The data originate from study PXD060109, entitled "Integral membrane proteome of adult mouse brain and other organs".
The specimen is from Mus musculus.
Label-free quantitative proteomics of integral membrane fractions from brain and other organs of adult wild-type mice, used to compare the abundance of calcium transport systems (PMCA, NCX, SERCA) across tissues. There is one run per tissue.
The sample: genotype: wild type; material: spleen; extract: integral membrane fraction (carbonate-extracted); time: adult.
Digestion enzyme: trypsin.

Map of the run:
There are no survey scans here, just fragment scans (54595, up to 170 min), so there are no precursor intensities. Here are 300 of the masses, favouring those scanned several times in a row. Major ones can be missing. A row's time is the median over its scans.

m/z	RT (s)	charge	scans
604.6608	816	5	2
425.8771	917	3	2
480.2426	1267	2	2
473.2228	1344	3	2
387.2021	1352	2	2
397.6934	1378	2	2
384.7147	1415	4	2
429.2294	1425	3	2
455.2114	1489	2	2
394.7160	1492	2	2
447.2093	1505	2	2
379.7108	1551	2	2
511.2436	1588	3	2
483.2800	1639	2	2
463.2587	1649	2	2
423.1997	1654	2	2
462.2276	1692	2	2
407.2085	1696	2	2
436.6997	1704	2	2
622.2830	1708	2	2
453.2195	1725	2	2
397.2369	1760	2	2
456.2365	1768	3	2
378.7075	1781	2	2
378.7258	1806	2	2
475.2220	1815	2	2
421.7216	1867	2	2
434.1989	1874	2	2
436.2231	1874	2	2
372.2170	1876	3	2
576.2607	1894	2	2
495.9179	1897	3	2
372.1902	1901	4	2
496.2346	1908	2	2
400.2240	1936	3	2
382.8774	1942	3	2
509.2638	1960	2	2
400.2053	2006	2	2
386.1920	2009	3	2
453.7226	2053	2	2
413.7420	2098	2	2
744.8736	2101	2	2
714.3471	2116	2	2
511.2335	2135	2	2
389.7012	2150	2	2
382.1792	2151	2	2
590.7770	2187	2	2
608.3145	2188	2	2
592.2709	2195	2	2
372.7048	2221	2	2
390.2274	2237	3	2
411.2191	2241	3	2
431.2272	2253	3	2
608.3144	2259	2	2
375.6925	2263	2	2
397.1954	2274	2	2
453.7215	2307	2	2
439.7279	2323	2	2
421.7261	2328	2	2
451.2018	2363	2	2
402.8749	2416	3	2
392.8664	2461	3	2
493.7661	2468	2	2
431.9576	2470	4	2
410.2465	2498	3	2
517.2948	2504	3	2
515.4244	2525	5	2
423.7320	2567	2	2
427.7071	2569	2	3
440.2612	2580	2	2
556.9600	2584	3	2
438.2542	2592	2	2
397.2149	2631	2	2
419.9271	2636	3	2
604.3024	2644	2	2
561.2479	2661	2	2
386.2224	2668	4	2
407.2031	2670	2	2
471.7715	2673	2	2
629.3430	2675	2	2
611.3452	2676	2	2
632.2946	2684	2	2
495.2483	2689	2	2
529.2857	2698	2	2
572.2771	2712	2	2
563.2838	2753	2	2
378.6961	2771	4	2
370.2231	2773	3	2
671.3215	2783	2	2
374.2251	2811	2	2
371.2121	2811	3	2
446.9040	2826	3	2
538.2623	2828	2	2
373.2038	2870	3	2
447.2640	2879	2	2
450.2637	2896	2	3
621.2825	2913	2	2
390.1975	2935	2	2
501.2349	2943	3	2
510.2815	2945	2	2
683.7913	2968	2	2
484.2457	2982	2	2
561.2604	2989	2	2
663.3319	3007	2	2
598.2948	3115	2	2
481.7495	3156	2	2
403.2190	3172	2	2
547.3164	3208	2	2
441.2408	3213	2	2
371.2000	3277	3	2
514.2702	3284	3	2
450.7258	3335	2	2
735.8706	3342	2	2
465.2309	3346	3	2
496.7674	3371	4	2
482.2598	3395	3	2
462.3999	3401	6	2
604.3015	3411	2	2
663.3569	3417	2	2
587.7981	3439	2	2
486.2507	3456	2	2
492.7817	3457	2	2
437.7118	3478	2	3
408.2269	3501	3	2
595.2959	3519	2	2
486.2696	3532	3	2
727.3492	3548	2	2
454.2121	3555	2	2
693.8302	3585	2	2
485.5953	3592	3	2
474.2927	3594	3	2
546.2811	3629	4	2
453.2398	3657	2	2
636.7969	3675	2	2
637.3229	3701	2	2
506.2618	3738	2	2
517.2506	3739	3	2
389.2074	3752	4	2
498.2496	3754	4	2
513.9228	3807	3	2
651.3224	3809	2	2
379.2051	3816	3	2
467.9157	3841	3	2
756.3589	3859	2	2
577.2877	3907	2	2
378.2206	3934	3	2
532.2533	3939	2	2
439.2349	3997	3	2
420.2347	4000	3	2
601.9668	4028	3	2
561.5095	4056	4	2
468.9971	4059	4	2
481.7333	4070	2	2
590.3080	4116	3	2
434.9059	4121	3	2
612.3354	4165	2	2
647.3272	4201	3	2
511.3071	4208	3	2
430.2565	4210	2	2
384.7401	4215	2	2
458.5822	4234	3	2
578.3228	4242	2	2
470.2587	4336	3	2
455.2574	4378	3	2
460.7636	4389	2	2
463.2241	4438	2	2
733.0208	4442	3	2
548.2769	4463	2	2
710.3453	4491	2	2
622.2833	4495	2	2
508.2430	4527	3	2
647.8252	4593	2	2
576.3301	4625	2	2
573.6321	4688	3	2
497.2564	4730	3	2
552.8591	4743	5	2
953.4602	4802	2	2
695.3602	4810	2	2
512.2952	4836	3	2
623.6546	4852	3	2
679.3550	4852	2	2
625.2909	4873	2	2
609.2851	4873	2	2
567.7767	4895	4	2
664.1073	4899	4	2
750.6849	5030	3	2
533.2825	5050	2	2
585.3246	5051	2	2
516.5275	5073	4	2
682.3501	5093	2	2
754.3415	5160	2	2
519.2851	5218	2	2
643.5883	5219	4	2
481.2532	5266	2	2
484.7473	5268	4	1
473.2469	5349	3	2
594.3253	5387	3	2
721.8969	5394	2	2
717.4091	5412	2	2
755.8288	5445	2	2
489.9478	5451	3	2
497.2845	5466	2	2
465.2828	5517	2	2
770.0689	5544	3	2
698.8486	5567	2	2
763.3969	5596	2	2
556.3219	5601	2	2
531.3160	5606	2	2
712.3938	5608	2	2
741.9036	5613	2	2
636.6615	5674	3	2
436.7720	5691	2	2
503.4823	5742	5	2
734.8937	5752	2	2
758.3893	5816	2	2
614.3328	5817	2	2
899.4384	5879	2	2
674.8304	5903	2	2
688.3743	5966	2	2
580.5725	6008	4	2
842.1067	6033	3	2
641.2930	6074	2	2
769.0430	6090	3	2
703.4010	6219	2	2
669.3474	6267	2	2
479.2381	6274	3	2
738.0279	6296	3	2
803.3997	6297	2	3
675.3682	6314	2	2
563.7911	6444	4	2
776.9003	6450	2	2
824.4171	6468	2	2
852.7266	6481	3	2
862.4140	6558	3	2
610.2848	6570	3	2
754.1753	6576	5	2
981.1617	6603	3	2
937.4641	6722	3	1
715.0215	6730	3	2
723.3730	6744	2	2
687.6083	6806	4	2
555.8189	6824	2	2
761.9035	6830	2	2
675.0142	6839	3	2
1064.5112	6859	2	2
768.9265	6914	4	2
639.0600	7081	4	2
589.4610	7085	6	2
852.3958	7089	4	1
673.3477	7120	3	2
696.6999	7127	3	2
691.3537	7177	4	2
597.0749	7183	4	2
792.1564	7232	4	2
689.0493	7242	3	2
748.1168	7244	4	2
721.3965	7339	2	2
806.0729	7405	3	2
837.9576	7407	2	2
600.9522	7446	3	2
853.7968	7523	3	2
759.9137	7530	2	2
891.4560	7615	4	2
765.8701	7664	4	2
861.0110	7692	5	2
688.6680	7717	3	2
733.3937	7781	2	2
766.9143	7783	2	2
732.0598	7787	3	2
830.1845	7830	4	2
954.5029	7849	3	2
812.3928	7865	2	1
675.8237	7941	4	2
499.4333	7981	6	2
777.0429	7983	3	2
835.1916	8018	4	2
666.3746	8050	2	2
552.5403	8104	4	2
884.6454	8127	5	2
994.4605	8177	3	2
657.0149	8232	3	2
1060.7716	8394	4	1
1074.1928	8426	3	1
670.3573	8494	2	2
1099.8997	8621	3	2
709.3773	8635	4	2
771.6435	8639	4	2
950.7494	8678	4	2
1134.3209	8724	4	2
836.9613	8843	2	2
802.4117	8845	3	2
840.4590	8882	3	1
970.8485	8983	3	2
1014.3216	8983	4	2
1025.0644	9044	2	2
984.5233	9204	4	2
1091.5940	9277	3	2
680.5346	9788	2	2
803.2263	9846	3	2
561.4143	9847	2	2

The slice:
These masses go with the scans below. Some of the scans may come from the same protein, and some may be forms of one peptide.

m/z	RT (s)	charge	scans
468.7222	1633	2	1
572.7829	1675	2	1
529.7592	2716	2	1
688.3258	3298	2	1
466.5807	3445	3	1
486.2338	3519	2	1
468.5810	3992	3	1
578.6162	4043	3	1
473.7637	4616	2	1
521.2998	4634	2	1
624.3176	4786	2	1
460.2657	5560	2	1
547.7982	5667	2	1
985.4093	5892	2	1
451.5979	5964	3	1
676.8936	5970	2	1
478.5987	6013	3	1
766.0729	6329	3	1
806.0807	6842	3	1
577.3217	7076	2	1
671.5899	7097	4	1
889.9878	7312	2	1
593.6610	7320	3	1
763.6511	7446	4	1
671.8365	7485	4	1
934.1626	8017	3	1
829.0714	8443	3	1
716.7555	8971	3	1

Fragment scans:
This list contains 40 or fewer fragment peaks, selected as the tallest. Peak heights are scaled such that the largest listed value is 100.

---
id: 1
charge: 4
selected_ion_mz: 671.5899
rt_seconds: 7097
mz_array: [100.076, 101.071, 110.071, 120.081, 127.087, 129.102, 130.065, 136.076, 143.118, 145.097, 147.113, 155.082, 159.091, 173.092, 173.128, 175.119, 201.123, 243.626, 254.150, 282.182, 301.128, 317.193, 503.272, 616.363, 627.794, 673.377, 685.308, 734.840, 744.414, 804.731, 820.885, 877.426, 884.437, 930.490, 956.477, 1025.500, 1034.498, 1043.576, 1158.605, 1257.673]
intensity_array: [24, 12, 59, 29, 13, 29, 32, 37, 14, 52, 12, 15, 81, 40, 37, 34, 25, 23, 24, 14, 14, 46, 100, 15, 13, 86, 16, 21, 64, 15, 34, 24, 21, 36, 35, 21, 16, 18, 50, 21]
What each peak is: 175.119 is y1 +R, 317.193 is y3 +AA, 503.272 is y4 +W, 673.377 is y6 +GL, 744.414 is y7 +A, 930.490 is y8 +W, 1043.576 is y9 +L, 1158.605 is y10 +D, 1257.673 is y11 +V, 956.477 is y18²⁺, 804.731 is y22³⁺, 173.092 is b2 +AT, 820.885 is b16²⁺, 877.426 is b17²⁺ +L, 1034.498 is b20²⁺ +WAG, 243.626 is y4-NH3²⁺, 155.082 is b2-H2O, 254.150 is b3-H2O, 1025.500 is b20-H2O²⁺, 145.097 is a2, 173.128 is internal TV-CO, 201.123 is internal TV, 301.128 is internal YH, 110.071 is imm(H), 136.076 is imm(Y), 159.091 is imm(W)
Proposed sequence: ATVTVYHSTAGNSHVDLWAGLWAAR
Est. probability: 99%
Source protein: Protein FAM151A (Fam151a, Q8QZW3)

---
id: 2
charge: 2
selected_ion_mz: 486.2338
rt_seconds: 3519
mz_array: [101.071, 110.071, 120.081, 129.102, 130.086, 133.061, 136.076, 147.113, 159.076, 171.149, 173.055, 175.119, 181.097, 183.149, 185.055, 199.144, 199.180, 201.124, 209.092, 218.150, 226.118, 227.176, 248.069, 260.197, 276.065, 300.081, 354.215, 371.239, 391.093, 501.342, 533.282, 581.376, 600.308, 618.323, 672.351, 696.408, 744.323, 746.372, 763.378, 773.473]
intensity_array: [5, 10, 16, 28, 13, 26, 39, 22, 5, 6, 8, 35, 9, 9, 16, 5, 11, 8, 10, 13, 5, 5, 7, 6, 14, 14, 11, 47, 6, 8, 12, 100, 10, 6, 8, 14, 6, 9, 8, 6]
What each peak is: 175.119 is y1 +R, 371.239 is y3 +PV, 581.376 is y5 +PI, 696.408 is y6 +D, 276.065 is b2 +DC[+57.0215], 391.093 is b3 +D, 354.215 is y3-NH3, 248.069 is a2
Proposed sequence: DC[+57.0215]DPIPVR
Est. probability: 98%
Source protein: Thrombomodulin (Thbd, P15306)

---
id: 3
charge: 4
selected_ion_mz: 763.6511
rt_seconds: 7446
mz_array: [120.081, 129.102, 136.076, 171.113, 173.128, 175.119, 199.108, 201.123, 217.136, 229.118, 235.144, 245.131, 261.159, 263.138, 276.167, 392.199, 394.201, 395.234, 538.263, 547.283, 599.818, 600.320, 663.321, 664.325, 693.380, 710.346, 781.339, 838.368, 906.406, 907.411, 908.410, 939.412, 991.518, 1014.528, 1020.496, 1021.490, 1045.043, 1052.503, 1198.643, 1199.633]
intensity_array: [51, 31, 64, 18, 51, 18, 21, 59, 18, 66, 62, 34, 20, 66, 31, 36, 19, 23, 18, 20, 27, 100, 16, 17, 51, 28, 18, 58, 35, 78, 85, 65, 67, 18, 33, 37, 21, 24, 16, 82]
What each peak is: 175.119 is y1 +R, 538.263 is y4 +EFS, 781.339 is y6 +QD, 838.368 is y7 +G, 939.412 is y8 +T, 1052.503 is y9 +L, 263.138 is b2 +VY, 392.199 is y3-NH3, 245.131 is b2-H2O, 235.144 is a2, 120.081 is imm(F), 136.076 is imm(Y)
Proposed sequence: VYIYLQRPAGIDPTPTLTLTGQDEFSR
Est. probability: 90%
Source protein: Integrin alpha-5 (Itga5, P11688)

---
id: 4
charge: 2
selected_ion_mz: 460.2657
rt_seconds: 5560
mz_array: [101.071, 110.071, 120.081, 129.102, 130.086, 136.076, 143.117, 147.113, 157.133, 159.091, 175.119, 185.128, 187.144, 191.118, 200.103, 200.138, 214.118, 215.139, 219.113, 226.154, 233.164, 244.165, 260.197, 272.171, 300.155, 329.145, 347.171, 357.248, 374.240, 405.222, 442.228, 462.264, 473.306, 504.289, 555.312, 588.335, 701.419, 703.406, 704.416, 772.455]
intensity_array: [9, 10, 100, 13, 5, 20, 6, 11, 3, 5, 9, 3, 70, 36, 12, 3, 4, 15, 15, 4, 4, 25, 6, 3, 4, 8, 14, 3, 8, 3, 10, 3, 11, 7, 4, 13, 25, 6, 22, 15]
What each peak is: 147.113 is y1 +K, 260.197 is y2 +I, 374.240 is y3 +N, 473.306 is y4 +V, 588.335 is y5 +D, 701.419 is y6 +L, 772.455 is y7 +A, 219.113 is b2 +FA, 129.102 is y1-H2O, 130.086 is y1-NH3, 191.118 is a2, 157.133 is internal AL-CO, 185.128 is internal AL, 214.118 is internal VN, 300.155 is internal ALD, 329.145 is internal DVN, 442.228 is internal LDVN, 120.081 is imm(F)
Proposed sequence: FALDVNIK
Est. probability: 99%
Source protein: Intermembrane lipid transfer protein VPS13A (Vps13a, Q5H8C4)

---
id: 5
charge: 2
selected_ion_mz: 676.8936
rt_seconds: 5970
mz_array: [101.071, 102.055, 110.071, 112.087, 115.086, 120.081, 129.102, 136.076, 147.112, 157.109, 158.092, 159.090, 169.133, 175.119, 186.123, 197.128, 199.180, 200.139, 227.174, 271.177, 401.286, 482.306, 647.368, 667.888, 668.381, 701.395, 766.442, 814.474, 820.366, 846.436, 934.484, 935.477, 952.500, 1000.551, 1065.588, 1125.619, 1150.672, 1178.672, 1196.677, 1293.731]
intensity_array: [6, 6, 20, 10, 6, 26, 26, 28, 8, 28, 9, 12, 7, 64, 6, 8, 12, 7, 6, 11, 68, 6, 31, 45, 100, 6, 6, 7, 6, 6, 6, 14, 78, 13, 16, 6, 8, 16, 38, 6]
What each peak is: 175.119 is y1 +R, 401.286 is y3 +IL, 701.395 is y6 +NAD, 814.474 is y7 +I, 1000.551 is y8 +W, 1196.677 is y10 +PV, 766.442 is b6, 952.500 is b8 +AD, 1065.588 is b9 +I, 1178.672 is b10 +L, 157.109 is y1-H2O, 158.092 is y1-NH3, 271.177 is y2-NH3, 934.484 is b8-H2O, 935.477 is b8-NH3, 1150.672 is a10, 667.888 is prec-H2O²⁺, 668.381 is prec-NH3²⁺, 169.133 is internal PV-CO, 197.128 is internal PV, 199.180 is internal IL-CO, 227.174 is internal IL, 112.087 is imm(R-NH3), 159.090 is imm(W)
Proposed sequence: RPVWINADILR
Est. probability: 99%
Source protein: Protein FAM151A (Fam151a, Q8QZW3)

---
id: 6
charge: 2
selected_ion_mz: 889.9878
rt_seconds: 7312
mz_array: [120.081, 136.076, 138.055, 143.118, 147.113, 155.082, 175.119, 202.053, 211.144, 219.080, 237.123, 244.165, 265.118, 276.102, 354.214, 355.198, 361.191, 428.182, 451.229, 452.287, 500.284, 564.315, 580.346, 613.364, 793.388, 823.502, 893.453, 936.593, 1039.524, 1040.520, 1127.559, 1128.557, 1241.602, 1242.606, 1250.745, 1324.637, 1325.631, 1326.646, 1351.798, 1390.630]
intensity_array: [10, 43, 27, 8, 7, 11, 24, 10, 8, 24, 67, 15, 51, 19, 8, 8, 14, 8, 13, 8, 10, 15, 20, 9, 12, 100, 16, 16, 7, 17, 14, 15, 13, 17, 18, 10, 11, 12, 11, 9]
What each peak is: 147.113 is y1 +K, 244.165 is y2 +P, 500.284 is y4 +QQ, 613.364 is y5 +L, 823.502 is y7 +PL, 936.593 is y8 +I, 1250.745 is y12, 1351.798 is y13 +T, 265.118 is b2 +TY, 428.182 is b3 +Y, 354.214 is y3-H2O, 355.198 is y3-NH3, 237.123 is a2, 211.144 is internal IP, 452.287 is internal PLLQ, 580.346 is internal PLLQQ, 136.076 is imm(Y)
Proposed sequence: TYYTGGSLIPLLQQPK
Est. probability: 99%
Source protein: Protein FAM151A (Fam151a, Q8QZW3)

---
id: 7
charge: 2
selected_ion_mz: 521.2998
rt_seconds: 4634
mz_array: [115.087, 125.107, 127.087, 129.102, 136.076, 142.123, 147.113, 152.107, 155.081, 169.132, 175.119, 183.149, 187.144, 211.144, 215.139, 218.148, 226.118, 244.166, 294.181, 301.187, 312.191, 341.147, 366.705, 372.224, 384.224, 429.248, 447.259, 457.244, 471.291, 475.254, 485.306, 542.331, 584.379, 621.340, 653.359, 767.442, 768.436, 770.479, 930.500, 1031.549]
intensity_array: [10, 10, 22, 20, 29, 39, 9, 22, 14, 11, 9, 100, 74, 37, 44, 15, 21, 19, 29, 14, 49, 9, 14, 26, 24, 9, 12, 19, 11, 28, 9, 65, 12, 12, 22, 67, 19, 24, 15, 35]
What each peak is: 147.113 is y1 +K, 244.166 is y2 +P, 372.224 is y4 +GA, 471.291 is y5 +V, 584.379 is y6 +L, 770.479 is y8 +SV, 129.102 is y1-H2O, 341.147 is b4-H2O
Proposed sequence: DGVSVLVGAPK
Est. probability: 90%
Source protein: Integrin alpha-5 (Itga5, P11688)

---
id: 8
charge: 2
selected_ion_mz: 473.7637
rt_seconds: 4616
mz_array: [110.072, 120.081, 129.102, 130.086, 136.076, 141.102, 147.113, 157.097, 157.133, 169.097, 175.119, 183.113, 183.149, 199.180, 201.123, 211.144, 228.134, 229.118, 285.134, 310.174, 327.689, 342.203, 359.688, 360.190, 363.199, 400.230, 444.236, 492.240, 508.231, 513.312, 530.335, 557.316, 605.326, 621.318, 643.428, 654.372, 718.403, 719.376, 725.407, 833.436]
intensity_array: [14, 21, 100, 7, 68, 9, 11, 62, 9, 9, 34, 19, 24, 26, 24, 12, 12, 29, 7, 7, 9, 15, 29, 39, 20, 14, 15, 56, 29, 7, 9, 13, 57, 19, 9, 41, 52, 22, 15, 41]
What each peak is: 175.119 is y1 +R, 363.199 is y3 +TS, 492.240 is y4 +E, 605.326 is y5 +L, 718.403 is y6 +L, 833.436 is y7 +D, 229.118 is b2 +LD, 342.203 is b3 +L, 201.123 is a2
Proposed sequence: LDLLETSR
Est. probability: 99%
Source protein: Histocompatibility 2, O region beta locus (H2-Ob, O35424)

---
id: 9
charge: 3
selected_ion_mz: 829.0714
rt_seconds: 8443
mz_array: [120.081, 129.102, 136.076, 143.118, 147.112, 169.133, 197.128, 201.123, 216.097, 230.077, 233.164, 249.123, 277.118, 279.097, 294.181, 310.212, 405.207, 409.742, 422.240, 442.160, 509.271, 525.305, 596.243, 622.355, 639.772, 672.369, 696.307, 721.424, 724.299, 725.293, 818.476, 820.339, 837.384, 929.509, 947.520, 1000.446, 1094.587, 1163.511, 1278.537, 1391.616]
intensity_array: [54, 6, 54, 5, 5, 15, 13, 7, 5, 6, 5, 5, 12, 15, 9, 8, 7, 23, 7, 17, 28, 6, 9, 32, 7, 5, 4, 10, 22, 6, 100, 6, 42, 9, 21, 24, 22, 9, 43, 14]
What each peak is: 147.112 is y1 +K, 294.181 is y2 +F, 422.240 is y3 +Q, 509.271 is y4 +S, 622.355 is y5 +L, 721.424 is y6 +V, 818.476 is y7 +P, 409.742 is y7²⁺, 947.520 is y8 +E, 1094.587 is y9 +F, 230.077 is b2 +DN, 596.243 is b6, 724.299 is b7 +Q, 837.384 is b8 +I, 1000.446 is b9 +Y, 1163.511 is b10 +Y, 1278.537 is b11 +D, 639.772 is b11²⁺, 1391.616 is b12 +L, 696.307 is b12²⁺, 129.102 is y1-H2O, 929.509 is y8-H2O, 442.160 is b5-NH3, 169.133 is internal PV-CO, 197.128 is internal PV, 201.123 is internal LS, 216.097 is internal SQ, 249.123 is internal FE-CO, 277.118 is internal FE, 279.097 is internal YD, 310.212 is internal PVL, 525.305 is internal PVLSQ, 672.369 is internal PVLSQF, 120.081 is imm(F), 136.076 is imm(Y)
Proposed sequence: DNSAAHQIYYDLFEPVLSQFK
Est. probability: 99%
Source protein: Protein FAM151A (Fam151a, Q8QZW3)

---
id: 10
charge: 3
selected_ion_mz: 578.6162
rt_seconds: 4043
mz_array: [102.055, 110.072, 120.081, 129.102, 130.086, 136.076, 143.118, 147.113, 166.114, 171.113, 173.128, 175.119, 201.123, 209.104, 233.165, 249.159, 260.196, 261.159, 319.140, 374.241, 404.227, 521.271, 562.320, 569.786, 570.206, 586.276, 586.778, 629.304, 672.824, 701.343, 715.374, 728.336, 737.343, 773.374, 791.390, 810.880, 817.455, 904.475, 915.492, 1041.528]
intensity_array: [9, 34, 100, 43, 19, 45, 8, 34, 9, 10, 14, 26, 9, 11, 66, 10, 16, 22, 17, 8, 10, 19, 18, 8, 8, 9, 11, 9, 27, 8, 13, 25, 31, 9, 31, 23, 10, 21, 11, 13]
What each peak is: 147.113 is y1 +K, 260.196 is y2 +L, 374.241 is y3 +N, 562.320 is y5 +TS, 791.390 is y7 +ND, 904.475 is y8 +I, 1041.528 is y9 +H, 521.271 is y9²⁺, 629.304 is y11²⁺ +SE, 672.824 is y12²⁺ +S, 737.343 is y13²⁺ +E, 810.880 is y14²⁺ +F, 261.159 is b2 +LF, 129.102 is y1-H2O, 130.086 is y1-NH3, 773.374 is y7-H2O, 728.336 is y13-H2O²⁺, 233.165 is a2, 102.055 is imm(E), 110.072 is imm(H), 120.081 is imm(F)
Proposed sequence: LFESSEHINDTSNLK
Est. probability: 99%
Source protein: Protein EVI2B (Evi2b, Q8VD58)

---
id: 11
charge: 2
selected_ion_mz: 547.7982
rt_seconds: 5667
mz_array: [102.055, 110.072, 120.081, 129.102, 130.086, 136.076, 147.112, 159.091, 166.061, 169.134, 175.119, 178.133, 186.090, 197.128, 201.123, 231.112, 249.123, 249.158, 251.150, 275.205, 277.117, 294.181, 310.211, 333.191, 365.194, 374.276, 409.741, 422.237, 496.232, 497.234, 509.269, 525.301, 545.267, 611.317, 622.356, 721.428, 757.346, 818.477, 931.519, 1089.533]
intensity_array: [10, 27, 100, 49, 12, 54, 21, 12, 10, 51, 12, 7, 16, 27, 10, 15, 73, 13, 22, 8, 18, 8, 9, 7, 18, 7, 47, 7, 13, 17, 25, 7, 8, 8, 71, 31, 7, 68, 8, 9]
Relative to scan 9, the neutral mass is about 1390.61 Da lighter. Shared peaks include that scan's y1, y2, y3, y4, y5, y6, y7 and y7²⁺.
What each peak is: 147.112 is y1 +K, 294.181 is y2 +F, 422.237 is y3 +Q, 509.269 is y4 +S, 622.356 is y5 +L, 721.428 is y6 +V, 818.477 is y7 +P, 409.741 is y7²⁺, 277.117 is b2 +FE, 129.102 is y1-H2O, 130.086 is y1-NH3, 249.123 is a2, 169.134 is internal PV-CO, 197.128 is internal PV, 201.123 is internal LS, 310.211 is internal PVL, 525.301 is internal PVLSQ, 102.055 is imm(E), 120.081 is imm(F)
Proposed sequence: FEPVLSQFK
Est. probability: 99%
Source protein: Protein FAM151A (Fam151a, Q8QZW3)

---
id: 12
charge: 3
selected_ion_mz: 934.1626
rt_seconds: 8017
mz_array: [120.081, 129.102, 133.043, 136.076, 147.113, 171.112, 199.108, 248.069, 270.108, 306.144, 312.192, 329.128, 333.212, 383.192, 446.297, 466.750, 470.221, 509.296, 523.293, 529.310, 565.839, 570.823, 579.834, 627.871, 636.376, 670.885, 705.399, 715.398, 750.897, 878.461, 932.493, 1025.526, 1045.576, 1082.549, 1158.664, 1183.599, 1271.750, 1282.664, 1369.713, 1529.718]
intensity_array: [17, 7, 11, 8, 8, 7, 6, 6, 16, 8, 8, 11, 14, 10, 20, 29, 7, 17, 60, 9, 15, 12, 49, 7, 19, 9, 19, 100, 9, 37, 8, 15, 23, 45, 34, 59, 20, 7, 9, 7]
What each peak is: 147.113 is y1 +K, 333.212 is y3 +SV, 446.297 is y4 +I, 715.398 is y7 +PGD, 878.461 is y8 +Y, 1025.526 is y9 +F, 1082.549 is y10 +G, 1183.599 is y11 +T, 1282.664 is y12 +V, 1529.718 is y14 +C[+57.0215]S, 199.108 is b2 +TP, 312.192 is b3 +L, 932.493 is b8, 466.750 is b8²⁺, 1045.576 is b9 +L, 523.293 is b9²⁺, 1158.664 is b10 +L, 579.834 is b10²⁺, 1271.750 is b11 +L, 636.376 is b11²⁺, 129.102 is y1-H2O, 570.823 is b10-H2O²⁺, 750.897 is b13-H2O²⁺, 171.112 is a2, 248.069 is internal C[+57.0215]S, 270.108 is internal PGD, 306.144 is internal TGF, 383.192 is internal PGDI, 470.221 is internal PGDIS, 120.081 is imm(F), 133.043 is imm(C(cam)), 136.076 is imm(Y)
Proposed sequence: TPLLQQHNLLLC[+57.0215]SVTGFYPGDISVK
Est. probability: 99%
Source protein: Histocompatibility 2, O region beta locus (H2-Ob, O35424)

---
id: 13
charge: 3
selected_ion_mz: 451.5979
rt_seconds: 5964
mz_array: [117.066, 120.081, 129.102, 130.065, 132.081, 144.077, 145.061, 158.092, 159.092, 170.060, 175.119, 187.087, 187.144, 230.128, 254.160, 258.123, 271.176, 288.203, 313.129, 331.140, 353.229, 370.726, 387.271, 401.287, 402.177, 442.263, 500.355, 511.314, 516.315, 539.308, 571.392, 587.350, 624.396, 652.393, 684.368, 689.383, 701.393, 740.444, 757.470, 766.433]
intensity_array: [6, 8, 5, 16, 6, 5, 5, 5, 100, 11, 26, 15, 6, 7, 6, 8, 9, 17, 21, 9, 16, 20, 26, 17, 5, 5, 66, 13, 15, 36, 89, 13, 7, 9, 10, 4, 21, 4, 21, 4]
Same neutral mass as scan 5, in a different charge state and at about the same time. Recurring here: scan 5's b6, y1, y3 and y6.
What each peak is: 175.119 is y1 +R, 288.203 is y2 +L, 401.287 is y3 +I, 516.315 is y4 +D, 587.350 is y5 +A, 701.393 is y6 +N, 254.160 is b2 +RP, 353.229 is b3 +V, 539.308 is b4 +W, 652.393 is b5 +I, 766.433 is b6 +N, 158.092 is y1-NH3, 271.176 is y2-NH3, 684.368 is y6-NH3, 511.314 is a4, 624.396 is a5, 159.092 is imm(W)
Proposed sequence: RPVWINADILR
Est. probability: 99%
Source protein: Protein FAM151A (Fam151a, Q8QZW3)
Another precursor seems to contribute: GSWALVLR/2 at m/z 451.27, with 145.061 is b2, 331.140 is b3, 387.271 is y3, 402.177 is b4, 500.355 is y4, 571.392 is y5, 757.470 is y6

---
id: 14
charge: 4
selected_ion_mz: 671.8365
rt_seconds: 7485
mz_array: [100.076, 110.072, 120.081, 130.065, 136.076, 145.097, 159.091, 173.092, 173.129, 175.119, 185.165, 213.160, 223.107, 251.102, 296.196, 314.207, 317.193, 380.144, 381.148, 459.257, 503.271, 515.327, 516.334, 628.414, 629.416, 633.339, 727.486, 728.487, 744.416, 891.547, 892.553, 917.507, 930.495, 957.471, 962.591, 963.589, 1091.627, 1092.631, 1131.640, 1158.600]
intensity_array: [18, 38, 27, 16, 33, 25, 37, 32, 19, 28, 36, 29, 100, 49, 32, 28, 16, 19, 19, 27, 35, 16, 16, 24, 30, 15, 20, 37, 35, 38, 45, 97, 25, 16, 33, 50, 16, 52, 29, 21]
Compared with scan 1, the neutral mass is about 0.99 Da heavier. Shared peaks include scan 1's b2, y1, y3, y4, y7, y8 and y10.
What each peak is: 175.119 is y1 +R, 317.193 is y3 +AA, 503.271 is y4 +W, 744.416 is y7 +AGL, 930.495 is y8 +W, 1158.600 is y10 +DL, 173.092 is b2 +AT, 145.097 is a2, 110.072 is imm(H), 136.076 is imm(Y), 159.091 is imm(W)
Proposed sequence: ATVTVYHSTAGN[+0.9840]SHVDLWAGLWAAR
Est. probability: 70%
Source protein: Protein FAM151A (Fam151a, Q8QZW3), if the peptide is right

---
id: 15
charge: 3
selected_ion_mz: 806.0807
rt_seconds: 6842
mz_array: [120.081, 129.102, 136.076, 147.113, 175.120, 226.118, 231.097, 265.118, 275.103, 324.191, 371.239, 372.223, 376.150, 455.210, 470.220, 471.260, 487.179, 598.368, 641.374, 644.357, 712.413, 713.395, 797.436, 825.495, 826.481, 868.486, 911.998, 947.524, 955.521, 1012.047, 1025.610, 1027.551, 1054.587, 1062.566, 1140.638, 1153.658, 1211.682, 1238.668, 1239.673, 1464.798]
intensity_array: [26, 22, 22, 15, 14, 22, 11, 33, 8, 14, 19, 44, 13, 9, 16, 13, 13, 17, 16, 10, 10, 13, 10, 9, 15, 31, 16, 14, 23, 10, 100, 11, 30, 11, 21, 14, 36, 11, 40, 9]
What each peak is: 175.120 is y1 +R, 371.239 is y3 +PV, 598.368 is y5 +NI, 713.395 is y6 +D, 826.481 is y7 +L, 955.521 is y8 +E, 1054.587 is y9 +V, 1153.658 is y10 +V, 641.374 is y11²⁺ +K, 868.486 is y15²⁺, 911.998 is y16²⁺ +S, 947.524 is y17²⁺ +A, 1012.047 is y18²⁺ +E, 1062.566 is y19²⁺ +T, 275.103 is b2-H2O, 376.150 is b3-H2O, 265.118 is a2, 231.097 is internal TE, 136.076 is imm(Y)
Proposed sequence: EYTEASPLEDKVVELDNIPVR
Est. probability: 99%
Source protein: Intermembrane lipid transfer protein VPS13A (Vps13a, Q5H8C4)

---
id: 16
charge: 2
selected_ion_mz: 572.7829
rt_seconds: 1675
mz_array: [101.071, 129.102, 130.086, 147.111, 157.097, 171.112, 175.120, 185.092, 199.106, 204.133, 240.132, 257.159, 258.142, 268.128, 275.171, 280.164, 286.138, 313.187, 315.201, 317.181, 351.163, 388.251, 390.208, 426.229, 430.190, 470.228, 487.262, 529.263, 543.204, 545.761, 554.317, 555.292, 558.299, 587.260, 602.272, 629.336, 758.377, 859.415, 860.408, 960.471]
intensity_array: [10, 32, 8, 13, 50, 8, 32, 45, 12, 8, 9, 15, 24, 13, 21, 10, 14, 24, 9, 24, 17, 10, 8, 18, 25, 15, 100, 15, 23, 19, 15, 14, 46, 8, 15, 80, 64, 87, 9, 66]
What each peak is: 175.120 is y1 +R, 390.208 is y4 +GTG, 487.262 is y5 +P, 558.299 is y6 +A, 629.336 is y7 +A, 758.377 is y8 +E, 859.415 is y9 +T, 960.471 is y10 +T, 529.263 is y11²⁺ +P, 185.092 is b2 +SP, 286.138 is b3 +T, 587.260 is b6 +TEA, 470.228 is y5-NH3, 268.128 is b3-H2O, 157.097 is a2, 258.142 is a3, 171.112 is internal PT-CO, 199.106 is internal PT, 240.132 is internal AAP
Proposed sequence: SPTTEAAPGTGR
Est. probability: 99%
Source protein: CKLF-like MARVEL transmembrane domain-containing protein 6 (Cmtm6, Q9CZ69)

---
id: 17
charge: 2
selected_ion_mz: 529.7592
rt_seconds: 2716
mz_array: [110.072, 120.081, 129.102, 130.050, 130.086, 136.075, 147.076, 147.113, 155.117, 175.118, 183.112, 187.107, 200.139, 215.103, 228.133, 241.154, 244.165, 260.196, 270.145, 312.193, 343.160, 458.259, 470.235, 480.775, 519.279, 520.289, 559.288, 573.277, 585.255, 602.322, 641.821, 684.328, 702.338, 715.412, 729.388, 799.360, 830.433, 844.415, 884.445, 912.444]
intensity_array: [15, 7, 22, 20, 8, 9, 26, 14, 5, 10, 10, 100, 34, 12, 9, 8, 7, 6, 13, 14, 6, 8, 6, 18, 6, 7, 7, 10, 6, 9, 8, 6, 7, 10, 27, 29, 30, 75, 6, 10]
What each peak is: 147.076 is y1 +Q, 729.388 is y6, 844.415 is y7 +D, 215.103 is b2 +DV, 799.360 is b7, 912.444 is b8 +I, 130.050 is y1-NH3, 187.107 is a2, 884.445 is a8, 470.235 is internal SRPE
Proposed sequence: DVDSRPEIQ
Est. probability: 98%
Source protein: CKLF-like MARVEL transmembrane domain-containing protein 4 (Cmtm4, Q8CJ61)

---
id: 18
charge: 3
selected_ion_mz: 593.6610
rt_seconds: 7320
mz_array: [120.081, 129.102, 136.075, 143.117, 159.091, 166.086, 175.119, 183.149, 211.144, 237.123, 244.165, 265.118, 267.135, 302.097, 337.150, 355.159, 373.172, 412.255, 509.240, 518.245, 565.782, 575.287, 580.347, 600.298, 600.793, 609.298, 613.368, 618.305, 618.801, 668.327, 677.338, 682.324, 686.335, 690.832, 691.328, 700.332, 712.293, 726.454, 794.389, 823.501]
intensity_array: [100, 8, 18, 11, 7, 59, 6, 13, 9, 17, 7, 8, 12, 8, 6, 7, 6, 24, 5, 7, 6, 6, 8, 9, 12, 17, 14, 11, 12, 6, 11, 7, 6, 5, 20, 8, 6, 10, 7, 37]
Same neutral mass as scan 6, in a different charge state and at about the same time. Shared peaks include scan 6's b2, y2, y5 and y7.
What each peak is: 244.165 is y2 +PK, 613.368 is y5 +LQQ, 726.454 is y6 +L, 823.501 is y7 +P, 412.255 is y7²⁺, 265.118 is b2 +TY, 129.102 is y1-H2O, 712.293 is b7-H2O, 237.123 is a2, 580.347 is internal PLLQQ, 136.075 is imm(Y)
Proposed sequence: TYYTGGSLIPLLQQPK
Est. probability: 90%
Source protein: Protein FAM151A (Fam151a, Q8QZW3)

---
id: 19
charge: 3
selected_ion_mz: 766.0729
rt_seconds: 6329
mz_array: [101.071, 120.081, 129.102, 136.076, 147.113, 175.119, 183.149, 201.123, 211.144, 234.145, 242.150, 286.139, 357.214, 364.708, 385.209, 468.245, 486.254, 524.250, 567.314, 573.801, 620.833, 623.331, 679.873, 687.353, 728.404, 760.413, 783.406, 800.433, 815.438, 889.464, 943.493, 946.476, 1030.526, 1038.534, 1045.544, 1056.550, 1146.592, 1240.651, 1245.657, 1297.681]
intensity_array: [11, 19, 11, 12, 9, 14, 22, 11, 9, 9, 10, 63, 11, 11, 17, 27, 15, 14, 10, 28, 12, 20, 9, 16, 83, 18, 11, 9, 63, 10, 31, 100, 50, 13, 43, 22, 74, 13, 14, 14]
What each peak is: 175.119 is y1 +R, 728.404 is y7, 364.708 is y7²⁺, 815.438 is y8 +S, 943.493 is y9 +Q, 1030.526 is y10 +S, 1240.651 is y12 +PL, 620.833 is y12²⁺, 1297.681 is y13 +G, 687.353 is b6, 800.433 is b7 +L, 1056.550 is b10 +QAG, 783.406 is b7-NH3, 1038.534 is b10-H2O, 101.071 is a1, 183.149 is internal PL-CO, 201.123 is internal LS, 211.144 is internal PL, 242.150 is internal QL, 120.081 is imm(F)
Proposed sequence: QPVSFQLQAGPLSQSPANTVAR
Est. probability: 90%
Source protein: Protein FAM151A (Fam151a, Q8QZW3)

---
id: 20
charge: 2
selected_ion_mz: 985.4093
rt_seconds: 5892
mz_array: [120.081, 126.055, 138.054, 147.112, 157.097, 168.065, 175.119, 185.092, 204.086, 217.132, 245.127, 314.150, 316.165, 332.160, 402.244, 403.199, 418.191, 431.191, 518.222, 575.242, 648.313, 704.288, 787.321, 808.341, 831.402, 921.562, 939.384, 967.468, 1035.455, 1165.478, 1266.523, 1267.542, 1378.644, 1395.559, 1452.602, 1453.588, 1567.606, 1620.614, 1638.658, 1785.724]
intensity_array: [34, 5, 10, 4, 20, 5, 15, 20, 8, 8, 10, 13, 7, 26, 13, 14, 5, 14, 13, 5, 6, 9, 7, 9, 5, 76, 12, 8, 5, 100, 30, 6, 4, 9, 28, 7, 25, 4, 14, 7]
What each peak is: 175.119 is y1 +R, 402.244 is y3 +NI, 648.313 is y5 +MD, 808.341 is y6 +C[+57.0215], 939.384 is y7 +M, 1165.478 is y9 +PE, 1266.523 is y10 +T, 1395.559 is y11 +E, 1452.602 is y12 +G, 1567.606 is y13 +D, 1638.658 is y14 +A, 1785.724 is y15 +F, 185.092 is b2 +SP, 332.160 is b3 +F, 403.199 is b4 +A, 518.222 is b5 +D, 575.242 is b6 +G, 704.288 is b7 +E, 314.150 is b3-H2O, 787.321 is b8-H2O, 157.097 is a2, 217.132 is internal PF-CO, 245.127 is internal PF, 316.165 is internal PFA, 431.191 is internal PFAD, 120.081 is imm(F)
Proposed sequence: SPFADGETPEMC[+57.0215]MDNIR
Est. probability: 99%
Source protein: Protein EVI2B (Evi2b, Q8VD58)

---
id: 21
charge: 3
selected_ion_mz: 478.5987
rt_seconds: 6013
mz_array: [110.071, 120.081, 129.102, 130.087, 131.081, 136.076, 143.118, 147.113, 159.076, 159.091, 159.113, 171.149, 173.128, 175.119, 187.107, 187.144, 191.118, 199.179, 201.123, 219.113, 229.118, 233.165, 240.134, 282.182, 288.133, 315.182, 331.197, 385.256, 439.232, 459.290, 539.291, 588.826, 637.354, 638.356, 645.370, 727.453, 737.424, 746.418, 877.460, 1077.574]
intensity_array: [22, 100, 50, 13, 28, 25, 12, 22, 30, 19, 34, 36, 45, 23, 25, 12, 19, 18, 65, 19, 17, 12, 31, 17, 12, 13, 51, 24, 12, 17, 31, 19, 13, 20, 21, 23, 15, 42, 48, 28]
What each peak is: 147.113 is y1 +K, 331.197 is y3 +PS, 459.290 is y4 +K, 645.370 is y5 +W, 746.418 is y6 +T, 877.460 is y7 +M, 439.232 is y7²⁺, 1077.574 is y9 +SL, 539.291 is y9²⁺, 588.826 is y10²⁺ +V, 638.356 is y11²⁺ +V, 159.076 is b2 +AS, 129.102 is y1-H2O, 130.087 is y1-NH3, 240.134 is b3-H2O, 131.081 is a2, 159.091 is imm(W)
Proposed sequence: ASVVSLMTWKPSK
Est. probability: 99%
Source protein: Protein EVI2B (Evi2b, Q8VD58)

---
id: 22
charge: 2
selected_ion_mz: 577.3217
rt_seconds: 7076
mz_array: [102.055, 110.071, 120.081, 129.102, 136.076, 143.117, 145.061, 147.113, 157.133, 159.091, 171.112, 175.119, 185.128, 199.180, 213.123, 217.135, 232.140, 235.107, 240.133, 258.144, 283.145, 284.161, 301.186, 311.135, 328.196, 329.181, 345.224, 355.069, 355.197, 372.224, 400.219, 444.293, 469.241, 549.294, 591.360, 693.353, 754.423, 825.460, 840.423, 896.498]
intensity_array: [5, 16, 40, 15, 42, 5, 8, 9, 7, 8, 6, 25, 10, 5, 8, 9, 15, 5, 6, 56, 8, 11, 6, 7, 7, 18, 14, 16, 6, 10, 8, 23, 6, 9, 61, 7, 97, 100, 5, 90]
What each peak is: 175.119 is y1 +R, 232.140 is y2 +G, 345.224 is y3 +L, 444.293 is y4 +V, 591.360 is y5 +F, 754.423 is y6 +Y, 825.460 is y7 +A, 896.498 is y8 +A, 145.061 is b2 +SG, 258.144 is b3 +L, 329.181 is b4 +A, 400.219 is b5 +A, 328.196 is y3-NH3, 240.133 is b3-H2O, 301.186 is a4, 372.224 is a5, 143.117 is internal GL-CO, 157.133 is internal LA-CO, 171.112 is internal GL, 185.128 is internal LA, 235.107 is internal AY, 120.081 is imm(F), 136.076 is imm(Y)
Proposed sequence: SGLAAYFVLGR
Est. probability: 99%
Source protein: CKLF-like MARVEL transmembrane domain-containing protein 6 (Cmtm6, Q9CZ69)

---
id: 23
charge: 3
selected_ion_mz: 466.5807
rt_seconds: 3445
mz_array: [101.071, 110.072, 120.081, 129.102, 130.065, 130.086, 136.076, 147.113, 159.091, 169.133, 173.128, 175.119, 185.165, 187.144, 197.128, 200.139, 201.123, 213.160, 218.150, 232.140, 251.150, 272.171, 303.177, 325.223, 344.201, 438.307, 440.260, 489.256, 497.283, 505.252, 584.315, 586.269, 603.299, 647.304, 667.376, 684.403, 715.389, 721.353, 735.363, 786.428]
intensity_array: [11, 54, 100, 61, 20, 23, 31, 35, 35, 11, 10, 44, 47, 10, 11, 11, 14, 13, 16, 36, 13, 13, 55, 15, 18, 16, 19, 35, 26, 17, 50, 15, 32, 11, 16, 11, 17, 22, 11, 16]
What each peak is: 175.119 is y1 +R, 232.140 is y2 +G, 303.177 is y3 +A, 489.256 is y4 +W, 603.299 is y5 +N, 325.223 is b3 +KPV, 438.307 is b4 +L, 667.376 is b6 +ND, 586.269 is y5-NH3, 101.071 is imm(Q), 159.091 is imm(W)
Proposed sequence: KPVLNDQNWAGR
Est. probability: 99%
Source protein: Protein EVI2B (Evi2b, Q8VD58)

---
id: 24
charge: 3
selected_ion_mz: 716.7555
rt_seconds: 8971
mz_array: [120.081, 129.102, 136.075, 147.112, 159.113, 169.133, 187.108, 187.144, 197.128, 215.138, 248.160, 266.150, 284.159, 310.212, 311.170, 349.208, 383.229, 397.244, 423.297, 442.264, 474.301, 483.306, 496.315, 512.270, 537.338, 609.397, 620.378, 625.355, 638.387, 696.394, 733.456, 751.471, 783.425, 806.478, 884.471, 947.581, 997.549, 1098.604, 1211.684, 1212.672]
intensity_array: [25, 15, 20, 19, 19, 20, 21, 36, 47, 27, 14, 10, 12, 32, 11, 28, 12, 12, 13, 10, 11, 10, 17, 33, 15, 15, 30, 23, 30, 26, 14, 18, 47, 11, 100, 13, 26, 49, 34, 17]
What each peak is: 147.112 is y1 +K, 248.160 is y2 +T, 349.208 is y3 +T, 512.270 is y4 +Y, 625.355 is y5 +L, 696.394 is y6 +A, 783.425 is y7 +S, 884.471 is y8 +T, 997.549 is y9 +I, 1098.604 is y10 +T, 1211.684 is y11 +I, 187.108 is b2 +VS, 284.159 is b3 +P, 383.229 is b4 +V, 496.315 is b5 +I, 609.397 is b6 +I, 129.102 is y1-H2O, 266.150 is b3-H2O, 806.478 is b8-H2O, 159.113 is a2, 169.133 is internal PV-CO, 187.144 is internal TI-CO, 197.128 is internal PV, 215.138 is internal TI, 310.212 is internal PVI, 397.244 is internal SPVI, 423.297 is internal PVII, 442.264 is internal IINT, 537.338 is internal PVIIN, 638.387 is internal PVIINT, 136.075 is imm(Y)
Proposed sequence: VSPVIINTIITITSALYTTK
Est. probability: 99%
Source protein: Intermembrane lipid transfer protein VPS13A (Vps13a, Q5H8C4)

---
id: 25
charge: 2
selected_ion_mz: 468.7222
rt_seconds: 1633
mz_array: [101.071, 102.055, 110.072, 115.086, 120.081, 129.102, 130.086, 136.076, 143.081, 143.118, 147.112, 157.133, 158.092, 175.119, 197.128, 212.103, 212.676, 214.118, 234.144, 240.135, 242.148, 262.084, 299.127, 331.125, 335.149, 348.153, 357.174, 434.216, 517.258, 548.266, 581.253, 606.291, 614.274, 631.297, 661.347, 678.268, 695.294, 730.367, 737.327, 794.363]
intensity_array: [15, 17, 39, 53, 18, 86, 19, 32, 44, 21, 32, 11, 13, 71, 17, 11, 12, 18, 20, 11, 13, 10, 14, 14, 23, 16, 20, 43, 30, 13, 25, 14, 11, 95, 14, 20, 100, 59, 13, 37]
What each peak is: 175.119 is y1 +R, 335.149 is y2 +C[+57.0215], 434.216 is y3 +V, 581.253 is y4 +M[+15.9949], 695.294 is y5 +N, 348.153 is y5²⁺, 794.363 is y6 +V, 143.081 is b2 +AA, 242.148 is b3 +V, 158.092 is y1-NH3, 517.258 is y4-CH4SO, 631.297 is y5-CH4SO, 678.268 is y5-NH3, 730.367 is y6-CH4SO, 115.086 is a2, 214.118 is internal VN, 262.084 is internal NM[+15.9949]
Proposed sequence: AAVNM[+15.9949]VC[+57.0215]R
Est. probability: 99%
Source protein: Histocompatibility 2, O region beta locus (H2-Ob, O35424)

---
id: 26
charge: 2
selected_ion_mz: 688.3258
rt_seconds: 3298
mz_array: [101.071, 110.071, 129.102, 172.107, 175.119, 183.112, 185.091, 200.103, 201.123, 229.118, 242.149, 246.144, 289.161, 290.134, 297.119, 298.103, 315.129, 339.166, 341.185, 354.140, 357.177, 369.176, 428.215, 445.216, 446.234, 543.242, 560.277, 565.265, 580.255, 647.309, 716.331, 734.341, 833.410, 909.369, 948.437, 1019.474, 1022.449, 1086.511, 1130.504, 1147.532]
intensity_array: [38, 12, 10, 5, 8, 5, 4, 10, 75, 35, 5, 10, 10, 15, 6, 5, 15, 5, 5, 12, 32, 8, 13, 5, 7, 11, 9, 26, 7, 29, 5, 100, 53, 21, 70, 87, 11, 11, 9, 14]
What each peak is: 290.134 is y3 +PSS, 446.234 is y4 +R, 560.277 is y5 +N, 647.309 is y6 +S, 734.341 is y7 +S, 833.410 is y8 +V, 948.437 is y9 +D, 1019.474 is y10 +A, 1147.532 is y11 +Q, 229.118 is b2 +DL, 357.177 is b3 +Q, 428.215 is b4 +A, 543.242 is b5 +D, 1086.511 is b10, 716.331 is y7-H2O, 1130.504 is y11-NH3, 565.265 is y11-H2O²⁺, 339.166 is b3-H2O, 201.123 is a2, 172.107 is internal QA-CO, 185.091 is internal PS, 200.103 is internal QA, 242.149 is internal LQ, 315.129 is internal QAD, 445.216 is internal SSNR, 101.071 is imm(Q)
Proposed sequence: DLQADVSSNRPSS
Est. probability: 99%
Source protein: Protein FAM151A (Fam151a, Q8QZW3)

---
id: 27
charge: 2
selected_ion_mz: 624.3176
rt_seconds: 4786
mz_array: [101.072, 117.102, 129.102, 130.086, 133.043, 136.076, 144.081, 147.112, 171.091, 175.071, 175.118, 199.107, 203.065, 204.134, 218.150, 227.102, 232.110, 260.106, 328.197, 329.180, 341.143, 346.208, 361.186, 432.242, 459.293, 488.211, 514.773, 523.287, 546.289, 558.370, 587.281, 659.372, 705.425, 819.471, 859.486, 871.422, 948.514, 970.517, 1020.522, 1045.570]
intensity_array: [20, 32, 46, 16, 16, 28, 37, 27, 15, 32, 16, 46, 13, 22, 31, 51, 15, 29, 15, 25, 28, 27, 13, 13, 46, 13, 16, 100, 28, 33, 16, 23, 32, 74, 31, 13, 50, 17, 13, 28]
What each peak is: 147.112 is y1 +K, 218.150 is y2 +A, 346.208 is y3 +Q, 459.293 is y4 +I, 705.425 is y6 +FV, 819.471 is y7 +N, 948.514 is y8 +E, 1045.570 is y9 +P, 523.287 is y9²⁺, 203.065 is b2 +DS, 129.102 is y1-H2O, 130.086 is y1-NH3, 328.197 is y3-H2O, 329.180 is y3-NH3, 514.773 is y9-NH3²⁺, 175.071 is a2, 199.107 is internal PE-CO, 227.102 is internal PE, 341.143 is internal PEN, 361.186 is internal NFV, 488.211 is internal PENF, 587.281 is internal PENFV, 101.072 is imm(Q)
Proposed sequence: DSPENFVIQAK
Est. probability: 99%
Source protein: Histocompatibility 2, O region beta locus (H2-Ob, O35424)
Another precursor seems to contribute: VC[+57.0215]QSLINLDGK/2 at m/z 623.83, with 204.134 is y2, 260.106 is b2, 432.242 is y4, 546.289 is y5, 659.372 is y6, 859.486 is y8

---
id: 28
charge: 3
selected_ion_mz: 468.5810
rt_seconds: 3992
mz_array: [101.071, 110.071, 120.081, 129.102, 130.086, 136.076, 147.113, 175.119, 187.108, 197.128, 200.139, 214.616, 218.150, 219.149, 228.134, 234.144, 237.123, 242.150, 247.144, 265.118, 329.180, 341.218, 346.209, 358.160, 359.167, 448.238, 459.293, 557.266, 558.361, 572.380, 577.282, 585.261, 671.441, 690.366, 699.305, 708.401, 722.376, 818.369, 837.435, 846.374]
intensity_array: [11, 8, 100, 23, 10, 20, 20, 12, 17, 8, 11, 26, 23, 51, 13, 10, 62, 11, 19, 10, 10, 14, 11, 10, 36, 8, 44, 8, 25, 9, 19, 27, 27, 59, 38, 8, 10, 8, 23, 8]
Compared with scan 27, the neutral mass is about 156.10 Da heavier. Shared peaks include that scan's y1, y2, y3 and y4. Shifted by that mass: that scan's b2 to 359.167 (b3 here).
What each peak is: 147.113 is y1 +K, 218.150 is y2 +A, 346.209 is y3 +Q, 459.293 is y4 +I, 558.361 is y5 +V, 359.167 is b3 +RDS, 585.261 is b5 +PE, 699.305 is b6 +N, 846.374 is b7 +F, 129.102 is y1-H2O, 130.086 is y1-NH3, 200.139 is y2-H2O, 329.180 is y3-NH3, 557.266 is a5, 219.149 is internal FV-CO, 242.150 is internal IQ, 247.144 is internal FV, 341.218 is internal VIQ, 101.071 is imm(Q), 120.081 is imm(F)
Proposed sequence: RDSPENFVIQAK
Est. probability: 99%
Source protein: Histocompatibility 2, O region beta locus (H2-Ob, O35424)

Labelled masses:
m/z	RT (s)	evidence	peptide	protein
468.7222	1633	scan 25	AAVNM[+15.9949]VC[+57.0215]R	H2-Ob
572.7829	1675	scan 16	SPTTEAAPGTGR	Cmtm6
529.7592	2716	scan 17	DVDSRPEIQ	Cmtm4
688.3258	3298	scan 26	DLQADVSSNRPSS	Fam151a
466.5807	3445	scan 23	KPVLNDQNWAGR	Evi2b
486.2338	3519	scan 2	DC[+57.0215]DPIPVR	Thbd
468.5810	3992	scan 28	RDSPENFVIQAK	H2-Ob
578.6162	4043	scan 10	LFESSEHINDTSNLK	Evi2b
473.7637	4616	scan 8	LDLLETSR	H2-Ob
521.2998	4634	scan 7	DGVSVLVGAPK	Itga5
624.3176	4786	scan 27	DSPENFVIQAK	H2-Ob
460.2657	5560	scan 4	FALDVNIK	Vps13a
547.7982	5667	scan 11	FEPVLSQFK	Fam151a
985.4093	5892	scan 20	SPFADGETPEMC[+57.0215]MDNIR	Evi2b
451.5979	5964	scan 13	RPVWINADILR	Fam151a
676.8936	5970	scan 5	RPVWINADILR	Fam151a
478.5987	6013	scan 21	ASVVSLMTWKPSK	Evi2b
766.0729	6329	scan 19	QPVSFQLQAGPLSQSPANTVAR	Fam151a
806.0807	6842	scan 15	EYTEASPLEDKVVELDNIPVR	Vps13a
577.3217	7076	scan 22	SGLAAYFVLGR	Cmtm6
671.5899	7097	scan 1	ATVTVYHSTAGNSHVDLWAGLWAAR	Fam151a
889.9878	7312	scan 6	TYYTGGSLIPLLQQPK	Fam151a
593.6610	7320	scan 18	TYYTGGSLIPLLQQPK	Fam151a
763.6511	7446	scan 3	VYIYLQRPAGIDPTPTLTLTGQDEFSR	Itga5
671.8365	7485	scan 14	ATVTVYHSTAGN[+0.9840]SHVDLWAGLWAAR (uncertain)	Fam151a, if the peptide is right
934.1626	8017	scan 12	TPLLQQHNLLLC[+57.0215]SVTGFYPGDISVK	H2-Ob
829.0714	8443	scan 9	DNSAAHQIYYDLFEPVLSQFK	Fam151a
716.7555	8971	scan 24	VSPVIINTIITITSALYTTK	Vps13a

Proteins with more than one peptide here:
- Scans 1, 5, 6, 9, 11, 13, 18, 19 and 26: 7 peptides of Protein FAM151A (Fam151a, Q8QZW3). These scans cover residues 172-182, 294-314, 325-340, 510-531, 539-563 and 581-593 of its 608 residues. Scan 14 may belong here too.
- Scans 3 and 7: 2 peptides of Integrin alpha-5 (Itga5, P11688). These scans cover residues 75-85 and 368-394 of its 1053 residues.
- Scans 4, 15 and 24: 3 peptides of Intermembrane lipid transfer protein VPS13A (Vps13a, Q5H8C4). These scans cover residues 1203-1210, 1646-1665 and 2576-2596 of its 3166 residues.
- Scans 8, 12, 25, 27 and 28: 5 peptides of Histocompatibility 2, O region beta locus (H2-Ob, O35424). These scans cover residues 27-38, 91-106 and 132-156 of its 271 residues.
- Scans 10, 20, 21 and 23: 4 peptides of Protein EVI2B (Evi2b, Q8VD58). These scans cover residues 231-259, 268-280 and 292-306 of its 444 residues.
- Scans 16 and 22: 2 peptides of CKLF-like MARVEL transmembrane domain-containing protein 6 (Cmtm6, Q9CZ69). These scans cover residues 8-19 and 23-33 of its 183 residues.